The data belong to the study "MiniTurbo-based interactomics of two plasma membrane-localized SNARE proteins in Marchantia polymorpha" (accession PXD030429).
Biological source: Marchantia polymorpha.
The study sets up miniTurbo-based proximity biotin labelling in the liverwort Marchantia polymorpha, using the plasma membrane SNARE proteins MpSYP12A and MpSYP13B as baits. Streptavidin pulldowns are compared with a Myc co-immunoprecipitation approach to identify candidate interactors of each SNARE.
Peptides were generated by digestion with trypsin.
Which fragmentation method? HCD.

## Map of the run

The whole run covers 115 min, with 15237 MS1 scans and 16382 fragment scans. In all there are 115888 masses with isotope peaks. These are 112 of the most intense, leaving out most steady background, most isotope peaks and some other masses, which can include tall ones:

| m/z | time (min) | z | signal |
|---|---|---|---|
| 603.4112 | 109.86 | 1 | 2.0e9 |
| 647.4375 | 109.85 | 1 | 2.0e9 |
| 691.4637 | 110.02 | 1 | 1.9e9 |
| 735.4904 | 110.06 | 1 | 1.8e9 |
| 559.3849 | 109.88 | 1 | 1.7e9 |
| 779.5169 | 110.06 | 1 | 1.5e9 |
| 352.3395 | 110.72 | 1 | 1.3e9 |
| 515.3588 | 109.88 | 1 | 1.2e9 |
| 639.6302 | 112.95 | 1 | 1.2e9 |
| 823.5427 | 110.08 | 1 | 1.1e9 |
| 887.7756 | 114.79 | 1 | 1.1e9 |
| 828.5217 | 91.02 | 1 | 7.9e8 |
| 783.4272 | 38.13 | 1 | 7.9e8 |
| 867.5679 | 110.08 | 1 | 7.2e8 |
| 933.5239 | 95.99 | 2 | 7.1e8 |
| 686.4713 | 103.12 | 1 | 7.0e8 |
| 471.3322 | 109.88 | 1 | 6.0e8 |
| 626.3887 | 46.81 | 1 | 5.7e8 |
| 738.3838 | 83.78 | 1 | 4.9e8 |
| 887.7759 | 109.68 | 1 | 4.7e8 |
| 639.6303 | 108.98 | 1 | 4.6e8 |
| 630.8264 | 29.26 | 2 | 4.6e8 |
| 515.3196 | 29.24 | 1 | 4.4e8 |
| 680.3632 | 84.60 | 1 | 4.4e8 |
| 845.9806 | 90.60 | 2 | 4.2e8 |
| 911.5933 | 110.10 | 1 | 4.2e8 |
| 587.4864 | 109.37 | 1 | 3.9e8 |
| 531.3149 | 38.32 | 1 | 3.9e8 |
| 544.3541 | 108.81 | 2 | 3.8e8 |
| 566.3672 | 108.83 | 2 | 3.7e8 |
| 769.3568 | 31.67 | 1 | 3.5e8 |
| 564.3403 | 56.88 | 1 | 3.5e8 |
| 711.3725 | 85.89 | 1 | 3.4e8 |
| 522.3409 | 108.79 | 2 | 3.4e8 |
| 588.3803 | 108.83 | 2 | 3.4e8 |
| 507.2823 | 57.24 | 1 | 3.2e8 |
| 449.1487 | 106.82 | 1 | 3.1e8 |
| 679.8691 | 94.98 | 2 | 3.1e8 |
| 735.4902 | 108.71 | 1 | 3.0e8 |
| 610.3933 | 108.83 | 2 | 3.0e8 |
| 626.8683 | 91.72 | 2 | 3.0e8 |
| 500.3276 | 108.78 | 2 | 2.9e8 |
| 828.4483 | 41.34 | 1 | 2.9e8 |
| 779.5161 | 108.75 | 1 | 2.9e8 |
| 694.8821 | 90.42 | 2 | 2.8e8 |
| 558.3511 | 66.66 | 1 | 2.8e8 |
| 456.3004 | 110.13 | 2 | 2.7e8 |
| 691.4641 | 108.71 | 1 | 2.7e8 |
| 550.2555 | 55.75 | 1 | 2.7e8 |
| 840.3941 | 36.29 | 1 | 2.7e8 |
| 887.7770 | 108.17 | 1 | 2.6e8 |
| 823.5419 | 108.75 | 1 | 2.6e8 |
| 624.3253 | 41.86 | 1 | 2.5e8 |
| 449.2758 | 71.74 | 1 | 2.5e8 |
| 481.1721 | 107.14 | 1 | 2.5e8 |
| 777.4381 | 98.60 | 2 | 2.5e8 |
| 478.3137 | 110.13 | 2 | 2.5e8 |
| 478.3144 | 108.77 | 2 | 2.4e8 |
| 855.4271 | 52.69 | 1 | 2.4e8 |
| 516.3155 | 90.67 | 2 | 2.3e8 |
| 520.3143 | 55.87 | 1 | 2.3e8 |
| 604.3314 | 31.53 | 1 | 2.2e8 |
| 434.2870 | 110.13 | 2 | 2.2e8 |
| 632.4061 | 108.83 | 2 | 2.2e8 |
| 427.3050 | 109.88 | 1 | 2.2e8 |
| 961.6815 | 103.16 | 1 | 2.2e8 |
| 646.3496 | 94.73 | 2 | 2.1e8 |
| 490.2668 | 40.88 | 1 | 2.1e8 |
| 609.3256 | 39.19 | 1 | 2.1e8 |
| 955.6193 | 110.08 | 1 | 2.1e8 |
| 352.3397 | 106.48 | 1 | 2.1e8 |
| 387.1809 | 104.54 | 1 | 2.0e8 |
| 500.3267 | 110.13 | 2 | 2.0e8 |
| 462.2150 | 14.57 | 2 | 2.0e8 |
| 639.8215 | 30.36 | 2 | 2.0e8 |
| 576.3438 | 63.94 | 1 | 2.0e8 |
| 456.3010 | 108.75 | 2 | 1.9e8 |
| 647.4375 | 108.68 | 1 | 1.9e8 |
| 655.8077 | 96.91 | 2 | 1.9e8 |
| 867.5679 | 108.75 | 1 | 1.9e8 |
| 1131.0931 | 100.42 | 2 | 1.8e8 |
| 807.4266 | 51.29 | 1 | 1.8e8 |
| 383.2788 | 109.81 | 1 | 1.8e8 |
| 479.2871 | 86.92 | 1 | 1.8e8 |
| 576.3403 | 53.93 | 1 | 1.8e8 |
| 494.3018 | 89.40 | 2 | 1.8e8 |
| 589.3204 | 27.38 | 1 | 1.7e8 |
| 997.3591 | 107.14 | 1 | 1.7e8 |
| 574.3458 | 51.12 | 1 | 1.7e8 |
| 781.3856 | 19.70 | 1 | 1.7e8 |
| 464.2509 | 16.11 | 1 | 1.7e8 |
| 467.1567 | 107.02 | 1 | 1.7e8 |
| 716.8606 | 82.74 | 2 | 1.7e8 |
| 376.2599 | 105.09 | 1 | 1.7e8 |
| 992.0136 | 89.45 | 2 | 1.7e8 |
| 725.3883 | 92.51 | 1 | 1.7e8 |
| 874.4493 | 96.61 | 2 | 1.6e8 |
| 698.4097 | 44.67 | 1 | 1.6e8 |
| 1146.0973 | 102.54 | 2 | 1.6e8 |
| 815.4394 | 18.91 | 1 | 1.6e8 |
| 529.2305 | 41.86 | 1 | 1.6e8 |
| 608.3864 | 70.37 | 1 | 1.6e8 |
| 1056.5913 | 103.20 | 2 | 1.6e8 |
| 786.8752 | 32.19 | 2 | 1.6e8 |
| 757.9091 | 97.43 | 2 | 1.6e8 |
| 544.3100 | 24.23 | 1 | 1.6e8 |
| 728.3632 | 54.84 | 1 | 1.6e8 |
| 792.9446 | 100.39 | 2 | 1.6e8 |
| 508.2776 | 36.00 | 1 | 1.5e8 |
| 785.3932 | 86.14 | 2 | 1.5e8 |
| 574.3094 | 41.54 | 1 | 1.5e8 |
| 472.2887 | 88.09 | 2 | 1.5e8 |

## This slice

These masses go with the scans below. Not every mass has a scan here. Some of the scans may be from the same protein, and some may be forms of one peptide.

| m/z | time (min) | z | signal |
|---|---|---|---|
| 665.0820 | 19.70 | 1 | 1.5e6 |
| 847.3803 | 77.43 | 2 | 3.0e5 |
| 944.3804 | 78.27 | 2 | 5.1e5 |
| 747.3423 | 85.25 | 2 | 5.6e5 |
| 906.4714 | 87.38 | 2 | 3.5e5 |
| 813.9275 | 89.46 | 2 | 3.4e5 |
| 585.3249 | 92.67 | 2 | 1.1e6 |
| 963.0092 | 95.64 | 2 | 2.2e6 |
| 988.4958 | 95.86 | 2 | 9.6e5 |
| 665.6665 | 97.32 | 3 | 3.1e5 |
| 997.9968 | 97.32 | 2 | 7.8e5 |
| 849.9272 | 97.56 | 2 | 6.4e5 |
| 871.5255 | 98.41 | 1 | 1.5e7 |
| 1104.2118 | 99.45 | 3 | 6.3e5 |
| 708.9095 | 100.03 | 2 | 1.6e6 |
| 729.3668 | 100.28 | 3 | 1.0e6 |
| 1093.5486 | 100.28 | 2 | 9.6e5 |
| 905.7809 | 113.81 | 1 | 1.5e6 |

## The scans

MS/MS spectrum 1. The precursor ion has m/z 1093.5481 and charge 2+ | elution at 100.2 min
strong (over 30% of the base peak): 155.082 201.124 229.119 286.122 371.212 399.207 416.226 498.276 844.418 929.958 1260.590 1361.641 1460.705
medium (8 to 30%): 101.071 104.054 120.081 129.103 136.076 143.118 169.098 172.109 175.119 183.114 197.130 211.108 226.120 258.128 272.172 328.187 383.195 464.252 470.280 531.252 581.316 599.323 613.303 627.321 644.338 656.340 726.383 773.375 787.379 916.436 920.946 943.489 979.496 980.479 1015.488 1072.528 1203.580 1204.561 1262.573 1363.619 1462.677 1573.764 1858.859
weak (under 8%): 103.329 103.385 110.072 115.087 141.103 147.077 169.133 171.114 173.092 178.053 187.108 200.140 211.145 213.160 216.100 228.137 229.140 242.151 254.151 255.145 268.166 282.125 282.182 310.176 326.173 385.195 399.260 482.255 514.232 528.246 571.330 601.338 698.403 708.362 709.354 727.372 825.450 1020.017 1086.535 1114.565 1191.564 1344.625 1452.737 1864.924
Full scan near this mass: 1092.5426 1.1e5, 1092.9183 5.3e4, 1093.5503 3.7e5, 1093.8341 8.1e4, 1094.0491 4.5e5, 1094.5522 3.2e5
Annotated peaks: y1 at 175.119; y2 at 272.172; y4 at 416.226; y5 at 531.252; y6 at 644.338; y7 at 773.375; y8 at 844.418; y9 at 943.489; y10 at 1072.528; y11 at 1203.580; y12 at 1260.590; y13 at 1361.641; y14 at 1460.705; y18++ at 929.958; y19++ at 979.496; b2 at 229.119; b3 at 328.187; b6 at 613.303; b7 at 726.383; b8 at 825.450; b11 at 1114.565; y2-NH3 at 255.145; y5-NH3 at 514.232; y18-H2O++ at 920.946; y20-H2O++ at 1020.017; b2-H2O at 211.108; b3-H2O at 310.176; b5-H2O at 464.252; a2 at 201.124; internal-VA-CO at 143.118; internal-PG at 155.082; internal-VP-CO at 169.133; internal-VA at 171.114; internal-VP at 197.130; internal-IV at 213.160; internal-VPG at 254.151; internal-PGM at 286.122; internal-PGMI at 399.207; internal-PGMIV at 498.276; internal-PGMIVT at 599.323; M immonium at 104.054
Rank 1: EVVPGMIVTGMEVAEIDGSPR, 99%
Source protein: Thiamine thiazole synthase, chloroplastic (THI1, A0A176WS53)

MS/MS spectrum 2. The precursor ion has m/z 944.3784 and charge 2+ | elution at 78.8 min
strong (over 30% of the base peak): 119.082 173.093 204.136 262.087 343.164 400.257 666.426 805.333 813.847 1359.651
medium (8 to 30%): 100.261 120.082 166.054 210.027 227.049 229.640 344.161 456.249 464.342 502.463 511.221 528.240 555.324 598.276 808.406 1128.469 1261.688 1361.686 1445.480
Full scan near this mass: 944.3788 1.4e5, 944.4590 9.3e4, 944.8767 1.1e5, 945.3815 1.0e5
Annotated peaks: y2 at 204.136; y4 at 400.257; y7 at 808.406; y9 at 1128.469; y14++ at 813.847; b2 at 262.087; y14-NH3++ at 805.333; F immonium at 120.082
Rank 1: TC(+57.02)PEGNTC(+57.02)C(+57.02)C(+57.02)TFPVGK, 90%
Source protein: Granulins domain-containing protein (AXG93_223s1220, A0A176W807)

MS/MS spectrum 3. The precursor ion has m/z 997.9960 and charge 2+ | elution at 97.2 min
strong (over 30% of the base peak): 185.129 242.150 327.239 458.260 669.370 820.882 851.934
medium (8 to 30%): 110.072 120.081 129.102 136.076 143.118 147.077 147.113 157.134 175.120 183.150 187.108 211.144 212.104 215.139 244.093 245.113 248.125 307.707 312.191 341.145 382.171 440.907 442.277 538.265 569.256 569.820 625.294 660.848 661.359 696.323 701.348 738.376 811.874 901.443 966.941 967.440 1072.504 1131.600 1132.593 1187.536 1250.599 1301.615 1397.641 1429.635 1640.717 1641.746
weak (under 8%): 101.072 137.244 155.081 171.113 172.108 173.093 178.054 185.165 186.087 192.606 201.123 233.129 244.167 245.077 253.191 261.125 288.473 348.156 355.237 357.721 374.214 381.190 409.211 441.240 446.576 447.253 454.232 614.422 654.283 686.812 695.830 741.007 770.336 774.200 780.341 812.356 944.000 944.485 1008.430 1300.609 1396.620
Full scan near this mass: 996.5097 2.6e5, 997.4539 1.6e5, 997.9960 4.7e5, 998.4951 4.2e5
Annotated peaks: y2 at 245.113; y3 at 382.171; y5 at 538.265; y6 at 625.294; y7 at 738.376; y8 at 901.443; y10 at 1072.504; y11 at 1187.536; y12 at 1300.609; y15++ at 820.882; b2 at 185.129; b3 at 242.150; b4 at 355.237; y15-H2O++ at 811.874; a2 at 157.134; a4 at 327.239; internal-PNE at 341.145; internal-SGVH at 381.190; internal-LPNE at 454.232; internal-PNEID at 569.256; H immonium at 110.072; Y immonium at 136.076; y12 M+1 at 1301.615
Rank 1: ALGLPNEIDGNYLSGVHPE, 99%
Source protein: Thiamine thiazole synthase, chloroplastic (THI1, A0A176WS53)

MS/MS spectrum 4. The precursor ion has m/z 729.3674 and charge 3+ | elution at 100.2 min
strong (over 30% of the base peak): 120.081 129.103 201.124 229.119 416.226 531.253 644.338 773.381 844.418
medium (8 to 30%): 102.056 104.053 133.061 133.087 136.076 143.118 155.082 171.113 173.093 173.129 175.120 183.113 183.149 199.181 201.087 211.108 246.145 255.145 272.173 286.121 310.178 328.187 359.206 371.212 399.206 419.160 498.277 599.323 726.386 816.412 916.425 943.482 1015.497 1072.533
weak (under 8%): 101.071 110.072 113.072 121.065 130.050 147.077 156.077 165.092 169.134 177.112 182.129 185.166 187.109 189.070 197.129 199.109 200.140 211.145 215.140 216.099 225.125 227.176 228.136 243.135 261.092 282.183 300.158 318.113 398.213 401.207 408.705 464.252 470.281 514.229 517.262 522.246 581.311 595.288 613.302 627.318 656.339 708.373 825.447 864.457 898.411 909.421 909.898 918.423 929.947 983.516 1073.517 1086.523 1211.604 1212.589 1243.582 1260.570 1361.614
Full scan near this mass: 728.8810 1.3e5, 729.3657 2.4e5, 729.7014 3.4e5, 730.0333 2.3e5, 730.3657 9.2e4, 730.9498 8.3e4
Same neutral mass as scan 1, at another charge and at about the same time. Shared peaks include scan 1's y4, y5, y6, y7, y8, y9, y10 and y18++.
Annotated peaks: y1 at 175.120; y2 at 272.173; y3 at 359.206; y4 at 416.226; y5 at 531.253; y6 at 644.338; y7 at 773.381; y8 at 844.418; y9 at 943.482; y10 at 1072.533; y18++ at 929.947; b2 at 229.119; b3 at 328.187; b6 at 613.302; b7 at 726.386; b8 at 825.447; b10 at 983.516; y2-NH3 at 255.145; y4-H2O at 398.213; y4-NH3 at 399.206; y5-NH3 at 514.229; y6-NH3 at 627.318; b2-H2O at 211.108; b3-H2O at 310.178; b5-H2O at 464.252; b6-H2O at 595.288; b7-H2O at 708.373; a1 at 102.056; a2 at 201.124; internal-VA-CO at 143.118; internal-PG at 155.082; internal-VP-CO at 169.134; internal-VA at 171.113; internal-AE-CO at 173.093; internal-GM at 189.070; internal-VP at 197.129; internal-AE at 201.087; internal-EI-CO at 215.140; internal-EI-H2O at 225.125; internal-EI at 243.135; internal-ME at 261.092; internal-PGM at 286.121; internal-EVA at 300.158; internal-GME at 318.113; internal-TGME at 419.160; internal-PGMIV at 498.277; internal-PGMIVT at 599.323; M immonium at 104.053
Rank 1: EVVPGMIVTGMEVAEIDGSPR, 99%
Source protein: Thiamine thiazole synthase, chloroplastic (THI1, A0A176WS53)

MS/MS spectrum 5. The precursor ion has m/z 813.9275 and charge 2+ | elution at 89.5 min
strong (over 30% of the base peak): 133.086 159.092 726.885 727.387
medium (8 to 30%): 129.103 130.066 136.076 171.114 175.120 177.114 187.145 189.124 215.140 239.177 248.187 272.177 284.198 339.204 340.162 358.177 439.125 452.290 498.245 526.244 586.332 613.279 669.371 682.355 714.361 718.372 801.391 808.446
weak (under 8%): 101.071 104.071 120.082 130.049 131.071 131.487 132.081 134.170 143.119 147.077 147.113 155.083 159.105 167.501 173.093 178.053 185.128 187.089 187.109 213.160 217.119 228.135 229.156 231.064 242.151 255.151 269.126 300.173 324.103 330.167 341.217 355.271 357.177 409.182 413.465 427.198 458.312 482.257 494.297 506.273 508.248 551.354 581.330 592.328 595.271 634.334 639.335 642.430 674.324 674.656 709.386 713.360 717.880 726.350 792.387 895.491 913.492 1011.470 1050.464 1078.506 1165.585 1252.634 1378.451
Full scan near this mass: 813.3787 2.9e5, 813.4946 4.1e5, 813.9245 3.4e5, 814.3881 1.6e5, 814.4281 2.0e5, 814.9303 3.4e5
Annotated peaks: y2 at 189.124; y8 at 714.361; y9 at 801.391; b2 at 171.114; b3 at 284.198; b9 at 913.492; b5-H2O at 494.297; b7-H2O at 709.386; b9-H2O at 895.491; a2 at 143.119; internal-PGGG at 269.126; internal-PGGGA at 340.162; internal-VEQ at 357.177; internal-PGGGAW at 526.244; Q immonium at 101.071; W immonium at 159.092
Rank 1: VAIVEQSVSPGGGAWLG, 90%
Source protein: Thiamine thiazole synthase, chloroplastic (THI1, A0A176WS53)

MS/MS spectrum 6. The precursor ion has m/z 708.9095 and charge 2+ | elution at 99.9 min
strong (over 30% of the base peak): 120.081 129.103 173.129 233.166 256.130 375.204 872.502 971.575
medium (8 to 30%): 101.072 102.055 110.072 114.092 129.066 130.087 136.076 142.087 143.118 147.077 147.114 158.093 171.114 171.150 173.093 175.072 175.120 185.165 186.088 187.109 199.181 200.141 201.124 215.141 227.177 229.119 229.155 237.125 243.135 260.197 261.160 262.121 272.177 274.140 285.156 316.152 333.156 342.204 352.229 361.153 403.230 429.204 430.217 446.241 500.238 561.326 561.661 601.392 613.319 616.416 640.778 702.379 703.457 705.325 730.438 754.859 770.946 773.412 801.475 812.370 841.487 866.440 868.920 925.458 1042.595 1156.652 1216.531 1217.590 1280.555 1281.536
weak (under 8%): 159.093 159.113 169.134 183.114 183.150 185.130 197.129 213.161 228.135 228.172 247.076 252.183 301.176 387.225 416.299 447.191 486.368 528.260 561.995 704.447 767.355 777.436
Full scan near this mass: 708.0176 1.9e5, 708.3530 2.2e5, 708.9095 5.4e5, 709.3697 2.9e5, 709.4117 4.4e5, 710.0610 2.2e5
Annotated peaks: y1 at 147.114; y2 at 260.197; y4 at 486.368; y5 at 601.392; y6 at 730.438; y7 at 801.475; y8 at 872.502; y9 at 971.575; y10 at 1042.595; y11 at 1156.652; b2 at 261.160; b3 at 375.204; b4 at 446.241; y1-H2O at 129.103; y1-NH3 at 130.087; a2 at 233.166; internal-NAV at 285.156; internal-FNA at 333.156; internal-DLI at 342.204; E immonium at 102.055; F immonium at 120.081
Rank 1: LFNAVAAEDLIIK, 99%
Source protein: Thiamine thiazole synthase, chloroplastic (THI1, A0A176WS53)

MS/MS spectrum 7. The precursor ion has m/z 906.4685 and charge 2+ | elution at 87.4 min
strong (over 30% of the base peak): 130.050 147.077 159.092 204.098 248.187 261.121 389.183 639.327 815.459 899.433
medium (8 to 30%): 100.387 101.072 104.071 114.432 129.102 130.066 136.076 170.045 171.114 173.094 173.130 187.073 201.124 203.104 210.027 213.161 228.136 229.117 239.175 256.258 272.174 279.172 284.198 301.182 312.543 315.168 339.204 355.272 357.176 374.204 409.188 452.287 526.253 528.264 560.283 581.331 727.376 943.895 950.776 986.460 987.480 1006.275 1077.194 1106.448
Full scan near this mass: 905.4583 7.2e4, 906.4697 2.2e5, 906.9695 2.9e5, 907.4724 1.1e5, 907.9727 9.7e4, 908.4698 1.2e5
Against scan 5, this peptide measures about 185.08 Da heavier. The peaks in common include that scan's b2 and b3. Shifted by that mass: that scan's y2 to 374.204 (y4 here), y8 to 899.433 (y10 here), y9 to 986.460 (y11 here).
Annotated peaks: y1 at 147.077; y2 at 204.098; y3 at 261.121; y4 at 374.204; y5 at 560.283; y10 at 899.433; y11 at 986.460; b2 at 171.114; b3 at 284.198; y1-NH3 at 130.050; y2-NH3 at 187.073; y4-NH3 at 357.176; internal-VE-CO at 201.124; internal-IV at 213.161; internal-LGG at 228.136; internal-VE at 229.117; internal-QSV at 315.168; Q immonium at 101.072; W immonium at 159.092
Rank 1: VAIVEQSVSPGGGAWLGGQ, 99%
Source protein: Thiamine thiazole synthase, chloroplastic (THI1, A0A176WS53)

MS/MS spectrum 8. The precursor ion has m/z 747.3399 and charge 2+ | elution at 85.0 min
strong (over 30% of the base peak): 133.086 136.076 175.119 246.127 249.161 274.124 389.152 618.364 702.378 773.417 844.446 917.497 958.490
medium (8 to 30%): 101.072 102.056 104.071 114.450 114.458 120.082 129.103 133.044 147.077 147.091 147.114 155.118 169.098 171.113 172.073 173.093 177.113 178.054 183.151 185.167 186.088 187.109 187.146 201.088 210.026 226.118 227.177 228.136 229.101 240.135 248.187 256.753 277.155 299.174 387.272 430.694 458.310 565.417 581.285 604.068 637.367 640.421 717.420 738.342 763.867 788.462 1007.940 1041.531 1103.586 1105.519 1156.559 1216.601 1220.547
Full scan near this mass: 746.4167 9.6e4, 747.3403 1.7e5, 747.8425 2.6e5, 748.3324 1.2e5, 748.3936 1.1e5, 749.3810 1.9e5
Annotated peaks: y1 at 175.119; y3 at 387.272; y4 at 458.310; y6 at 702.378; y7 at 773.417; y8 at 844.446; y9 at 958.490; y10 at 1105.519; y11 at 1220.547; b2 at 274.124; b3 at 389.152; y10-CH4SO at 1041.531; y11-CH4SO at 1156.559; a1 at 133.044; a2 at 246.127; prec-H2O++ at 738.342; E immonium at 102.056
Rank 1: C(+57.02)LDM(+15.99)NAAEDAIVR, 99%
Source protein: Thiamine thiazole synthase, chloroplastic (THI1, A0A176WS53)

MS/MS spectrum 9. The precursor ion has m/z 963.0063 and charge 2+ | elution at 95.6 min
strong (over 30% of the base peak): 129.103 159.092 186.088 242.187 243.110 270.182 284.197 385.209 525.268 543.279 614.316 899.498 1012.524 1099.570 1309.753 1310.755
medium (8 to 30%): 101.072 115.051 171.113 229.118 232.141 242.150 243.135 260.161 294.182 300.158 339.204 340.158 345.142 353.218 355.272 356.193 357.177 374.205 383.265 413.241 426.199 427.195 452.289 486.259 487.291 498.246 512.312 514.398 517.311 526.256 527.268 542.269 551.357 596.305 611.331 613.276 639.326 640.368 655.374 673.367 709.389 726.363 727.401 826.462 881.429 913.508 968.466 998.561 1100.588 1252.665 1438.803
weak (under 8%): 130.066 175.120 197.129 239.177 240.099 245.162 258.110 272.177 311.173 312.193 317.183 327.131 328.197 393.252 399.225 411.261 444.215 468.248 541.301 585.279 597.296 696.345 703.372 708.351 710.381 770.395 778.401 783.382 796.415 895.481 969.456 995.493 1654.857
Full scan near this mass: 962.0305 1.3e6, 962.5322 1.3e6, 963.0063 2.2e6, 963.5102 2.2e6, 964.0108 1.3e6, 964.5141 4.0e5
Relative to scan 7, the neutral mass is about 113.08 Da heavier. Shared peaks include that scan's b2 and b3. Moved by the same mass: that scan's y3 to 374.205 (y4 here), y4 to 487.291 (y5 here), y5 to 673.367 (y6 here), y10 to 1012.524 (y11 here).
Annotated peaks: y2 at 260.161; y3 at 317.183; y4 at 374.205; y5 at 487.291; y6 at 673.367; y11 at 1012.524; y12 at 1099.570; b2 at 171.113; b3 at 284.197; b4 at 383.265; b5 at 512.312; b6 at 640.368; b7 at 727.401; b8 at 826.462; b9 at 913.508; b14 at 1252.665; y2-H2O at 242.150; y2-NH3 at 243.135; y3-NH3 at 300.158; y4-H2O at 356.193; y4-NH3 at 357.177; y11-NH3 at 995.493; b7-H2O at 709.389; b7-NH3 at 710.381; b9-H2O at 895.481; a4 at 355.272; internal-GGA at 186.088; internal-GGQ at 243.110; internal-EQS-H2O at 327.131; internal-EQS at 345.142; internal-AIVE at 413.241; Q immonium at 101.072; W immonium at 159.092
Rank 1: VAIVEQSVSPGGGAWLGGQL, 99%
Source protein: Thiamine thiazole synthase, chloroplastic (THI1, A0A176WS53)

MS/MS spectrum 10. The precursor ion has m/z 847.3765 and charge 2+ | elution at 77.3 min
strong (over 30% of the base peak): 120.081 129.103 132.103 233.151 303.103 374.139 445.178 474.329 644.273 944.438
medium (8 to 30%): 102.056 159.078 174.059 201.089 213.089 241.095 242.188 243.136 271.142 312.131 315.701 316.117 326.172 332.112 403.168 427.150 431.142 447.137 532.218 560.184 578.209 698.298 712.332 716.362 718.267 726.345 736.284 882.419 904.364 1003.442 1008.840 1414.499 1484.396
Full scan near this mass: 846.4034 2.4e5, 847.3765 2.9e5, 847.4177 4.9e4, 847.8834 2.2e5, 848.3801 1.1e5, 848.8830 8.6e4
Annotated peaks: y1 at 132.103; y2 at 233.151; b2 at 159.078; b7 at 736.284; b10 at 1003.442; b7-H2O at 718.267; internal-VNG at 271.142; internal-GEE at 316.117; internal-GEED at 431.142; E immonium at 102.056; F immonium at 120.081
Rank 1: ASFGEEDPAVNGSAETL, 85%
Source protein: MI domain-containing protein (AXG93_4343s1630, A0A176VVE9)

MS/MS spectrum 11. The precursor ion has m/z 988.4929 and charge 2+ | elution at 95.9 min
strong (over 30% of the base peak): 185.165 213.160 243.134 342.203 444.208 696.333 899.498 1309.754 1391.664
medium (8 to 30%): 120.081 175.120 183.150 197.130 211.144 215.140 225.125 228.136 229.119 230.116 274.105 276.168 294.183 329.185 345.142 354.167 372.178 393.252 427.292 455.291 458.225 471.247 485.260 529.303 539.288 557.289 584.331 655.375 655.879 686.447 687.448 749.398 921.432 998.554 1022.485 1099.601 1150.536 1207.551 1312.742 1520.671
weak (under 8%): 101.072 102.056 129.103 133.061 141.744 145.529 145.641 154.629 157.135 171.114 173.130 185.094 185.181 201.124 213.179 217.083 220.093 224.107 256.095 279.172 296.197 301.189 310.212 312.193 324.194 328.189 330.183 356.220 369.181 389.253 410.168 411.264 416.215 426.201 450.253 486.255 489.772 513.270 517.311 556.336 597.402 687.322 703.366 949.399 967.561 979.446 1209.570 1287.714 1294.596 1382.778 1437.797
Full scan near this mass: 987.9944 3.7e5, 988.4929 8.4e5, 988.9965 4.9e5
Annotated peaks: y1 at 175.120; y2 at 276.168; y3 at 389.253; y6 at 749.398; y8 at 921.432; y9 at 1022.485; y11 at 1150.536; y12 at 1207.551; y13 at 1294.596; y14 at 1391.664; y14++ at 696.333; y15 at 1520.671; b2 at 213.160; b3 at 342.203; b4 at 455.291; b5 at 584.331; y14-H2O++ at 687.322; b3-H2O at 324.194; a2 at 185.165; a4 at 427.292; a5 at 556.336; internal-GAT at 230.116; internal-TGD-H2O at 256.095; internal-TGD at 274.105; internal-ATGD at 345.142; internal-EIE-H2O at 354.167; internal-EIE at 372.178; internal-VEIE at 471.247; E immonium at 102.056
Rank 1: LVEIEPSGGATGDSSWLTR selected as M+1, 99%
Source protein: Peroxin/Ferlin domain-containing protein (Mp_7g07570, A0AAF6BX51)

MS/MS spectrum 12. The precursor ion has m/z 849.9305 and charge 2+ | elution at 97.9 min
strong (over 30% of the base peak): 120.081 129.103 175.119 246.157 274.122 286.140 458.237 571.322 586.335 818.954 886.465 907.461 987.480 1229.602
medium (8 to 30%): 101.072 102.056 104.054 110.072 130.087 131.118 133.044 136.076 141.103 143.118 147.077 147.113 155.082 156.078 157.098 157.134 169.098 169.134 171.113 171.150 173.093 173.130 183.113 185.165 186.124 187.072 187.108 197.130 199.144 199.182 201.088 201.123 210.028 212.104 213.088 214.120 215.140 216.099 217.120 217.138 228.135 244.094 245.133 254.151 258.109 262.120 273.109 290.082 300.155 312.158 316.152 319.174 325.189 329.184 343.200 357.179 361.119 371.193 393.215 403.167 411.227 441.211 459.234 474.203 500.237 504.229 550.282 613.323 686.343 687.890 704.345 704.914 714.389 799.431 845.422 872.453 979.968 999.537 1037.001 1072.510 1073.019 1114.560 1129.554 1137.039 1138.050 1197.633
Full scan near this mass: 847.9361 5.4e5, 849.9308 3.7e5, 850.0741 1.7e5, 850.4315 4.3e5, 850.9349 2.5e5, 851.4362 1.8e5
Annotated peaks: y1 at 175.119; y2 at 246.157; y4 at 458.237; y5 at 571.322; y6 at 686.343; y7 at 799.431; y8 at 886.465; y11 at 1229.602; b2 at 171.113; b3 at 286.140; b4 at 357.179; y4-NH3 at 441.211; a2 at 143.118; a4 at 329.184; internal-ADA at 258.109; internal-DAL at 300.155; internal-DLS at 316.152; internal-ADAL at 371.193
Rank 1: VADALDDLSLDIPDAR, 99%
Source protein: MI domain-containing protein (AXG93_4343s1630, A0A176VVE9)

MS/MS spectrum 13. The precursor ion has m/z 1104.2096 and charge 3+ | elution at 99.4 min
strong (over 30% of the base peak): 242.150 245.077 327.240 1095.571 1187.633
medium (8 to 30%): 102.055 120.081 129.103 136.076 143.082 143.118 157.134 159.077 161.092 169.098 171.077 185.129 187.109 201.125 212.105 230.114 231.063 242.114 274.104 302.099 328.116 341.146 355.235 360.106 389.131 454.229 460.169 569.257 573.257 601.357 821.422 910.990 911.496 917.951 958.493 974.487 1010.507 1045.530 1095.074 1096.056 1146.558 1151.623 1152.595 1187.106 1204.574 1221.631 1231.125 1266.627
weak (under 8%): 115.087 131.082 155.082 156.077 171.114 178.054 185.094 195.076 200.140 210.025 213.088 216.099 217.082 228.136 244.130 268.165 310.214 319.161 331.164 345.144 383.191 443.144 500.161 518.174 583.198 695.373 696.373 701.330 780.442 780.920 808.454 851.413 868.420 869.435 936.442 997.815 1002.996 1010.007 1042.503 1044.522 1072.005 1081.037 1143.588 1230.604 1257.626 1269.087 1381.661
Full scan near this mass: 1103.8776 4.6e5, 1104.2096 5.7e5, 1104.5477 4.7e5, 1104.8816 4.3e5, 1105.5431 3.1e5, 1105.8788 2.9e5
Annotated peaks: y2 at 161.092; y4 at 319.161; y31+++ at 1042.503; b2 at 185.129; b3 at 242.150; b4 at 355.235; b7 at 695.373; b8 at 808.454; b12 at 1257.626; b20++ at 1045.530; b21++ at 1095.074; b22++ at 1151.623; y2-H2O at 143.082; y19-H2O++ at 917.951; b24-H2O++ at 1221.631; a2 at 157.134; a4 at 327.240; internal-ASA-H2O at 212.105; internal-ASA at 230.114; internal-SGV at 244.130; internal-GLP at 268.165; internal-SAD at 274.104; internal-ADD at 302.099; internal-TSAA at 331.164; internal-PNE at 341.146; internal-ASAD at 345.144; internal-DDE at 360.106; internal-SADD at 389.131; internal-LPNE at 454.229; internal-PNEID at 569.257; E immonium at 102.055; Y immonium at 136.076; b7 M+1 at 696.373; b21++ M+1 at 1095.571
Rank 1: ALGLPNEIDGNYLSGVHPELVLASADDETSAAA selected as M+1, 90%
Source protein: Thiamine thiazole synthase, chloroplastic (THI1, A0A176WS53)

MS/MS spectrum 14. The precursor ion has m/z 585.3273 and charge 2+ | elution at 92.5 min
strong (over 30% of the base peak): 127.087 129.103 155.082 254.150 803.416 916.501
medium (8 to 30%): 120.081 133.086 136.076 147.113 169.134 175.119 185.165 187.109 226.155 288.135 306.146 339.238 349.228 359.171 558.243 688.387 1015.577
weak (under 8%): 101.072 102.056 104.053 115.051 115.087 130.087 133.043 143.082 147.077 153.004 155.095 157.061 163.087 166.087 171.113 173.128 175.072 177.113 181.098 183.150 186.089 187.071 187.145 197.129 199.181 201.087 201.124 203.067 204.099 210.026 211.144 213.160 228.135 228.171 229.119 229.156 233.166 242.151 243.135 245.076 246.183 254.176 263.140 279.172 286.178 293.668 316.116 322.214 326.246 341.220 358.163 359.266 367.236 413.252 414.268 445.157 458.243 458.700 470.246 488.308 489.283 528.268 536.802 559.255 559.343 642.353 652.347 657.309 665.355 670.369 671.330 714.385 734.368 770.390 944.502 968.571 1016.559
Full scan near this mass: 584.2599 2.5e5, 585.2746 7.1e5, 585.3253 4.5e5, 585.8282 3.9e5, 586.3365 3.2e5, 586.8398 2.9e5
Annotated peaks: y1 at 147.113; y2 at 246.183; y3 at 359.266; y4 at 488.308; y5 at 559.343; y6 at 688.387; y7 at 803.416; y8 at 916.501; y9 at 1015.577; b2 at 155.082; b3 at 254.150; b4 at 367.236; y1-H2O at 129.103; y1-NH3 at 130.087; y2-H2O at 228.171; y2-NH3 at 229.156; b4-H2O at 349.228; a2 at 127.087; a3 at 226.155; a4 at 339.238; internal-PV-CO at 169.134; internal-VI-CO at 185.165; internal-PV at 197.129; internal-EA at 201.087; internal-ID-CO at 201.124; internal-VI at 213.160; internal-ID at 229.119; internal-EL at 243.135; internal-DE at 245.076; internal-DEA at 316.116; internal-IDE at 358.163; internal-DEAE at 445.157; E immonium at 102.056
Rank 1: GPVIDEAELVK, 99%
Source protein: D-isomer specific 2-hydroxyacid dehydrogenase NAD-binding domain-containing protein (AXG93_2490s1580, A0A176W5Q6)

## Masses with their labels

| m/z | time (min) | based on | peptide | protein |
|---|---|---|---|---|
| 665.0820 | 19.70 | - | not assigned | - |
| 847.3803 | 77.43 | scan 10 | ASFGEEDPAVNGSAETL | MI domain-containing protein (A0A176VVE9) |
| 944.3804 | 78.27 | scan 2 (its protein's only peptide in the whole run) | TC(+57.02)PEGNTC(+57.02)C(+57.02)C(+57.02)TFPVGK | Granulins domain-containing protein (A0A176W807) (rests on one peptide) |
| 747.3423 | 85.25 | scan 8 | C(+57.02)LDM(+15.99)NAAEDAIVR | THI1 |
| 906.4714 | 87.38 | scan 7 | VAIVEQSVSPGGGAWLGGQ | THI1 |
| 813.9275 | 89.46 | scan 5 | VAIVEQSVSPGGGAWLG | THI1 |
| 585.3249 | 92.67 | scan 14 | GPVIDEAELVK | D-isomer specific 2-hydroxyacid dehydrogenase NAD-binding domain-containing protein (A0A176W5Q6) |
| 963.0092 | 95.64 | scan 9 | VAIVEQSVSPGGGAWLGGQL | THI1 |
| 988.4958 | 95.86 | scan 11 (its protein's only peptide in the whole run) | LVEIEPSGGATGDSSWLTR selected as M+1 | Peroxin/Ferlin domain-containing protein (A0AAF6BX51) (rests on one peptide) |
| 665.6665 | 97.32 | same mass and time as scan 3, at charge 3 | ALGLPNEIDGNYLSGVHPE | THI1 |
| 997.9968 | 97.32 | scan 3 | ALGLPNEIDGNYLSGVHPE | THI1 |
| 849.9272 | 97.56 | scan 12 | VADALDDLSLDIPDAR | MI domain-containing protein (A0A176VVE9) |
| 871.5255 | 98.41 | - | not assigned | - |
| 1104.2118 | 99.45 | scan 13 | ALGLPNEIDGNYLSGVHPELVLASADDETSAAA selected as M+1 | THI1 |
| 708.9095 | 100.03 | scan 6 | LFNAVAAEDLIIK | THI1 |
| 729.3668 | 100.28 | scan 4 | EVVPGMIVTGMEVAEIDGSPR | THI1 |
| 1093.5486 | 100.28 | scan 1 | EVVPGMIVTGMEVAEIDGSPR | THI1 |
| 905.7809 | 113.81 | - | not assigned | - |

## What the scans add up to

- Scans 1, 3, 4, 5, 6, 7, 8, 9 and 13: 8 peptides of Thiamine thiazole synthase, chloroplastic (THI1, A0A176WS53). These scans cover residues 120-139, 191-203, 269-281, 285-305 and 327-359 of its 359 residues.
- Scans 10 and 12: 2 peptides of MI domain-containing protein (AXG93_4343s1630, A0A176VVE9). These scans cover residues 662-677 and 695-711 of its 711 residues.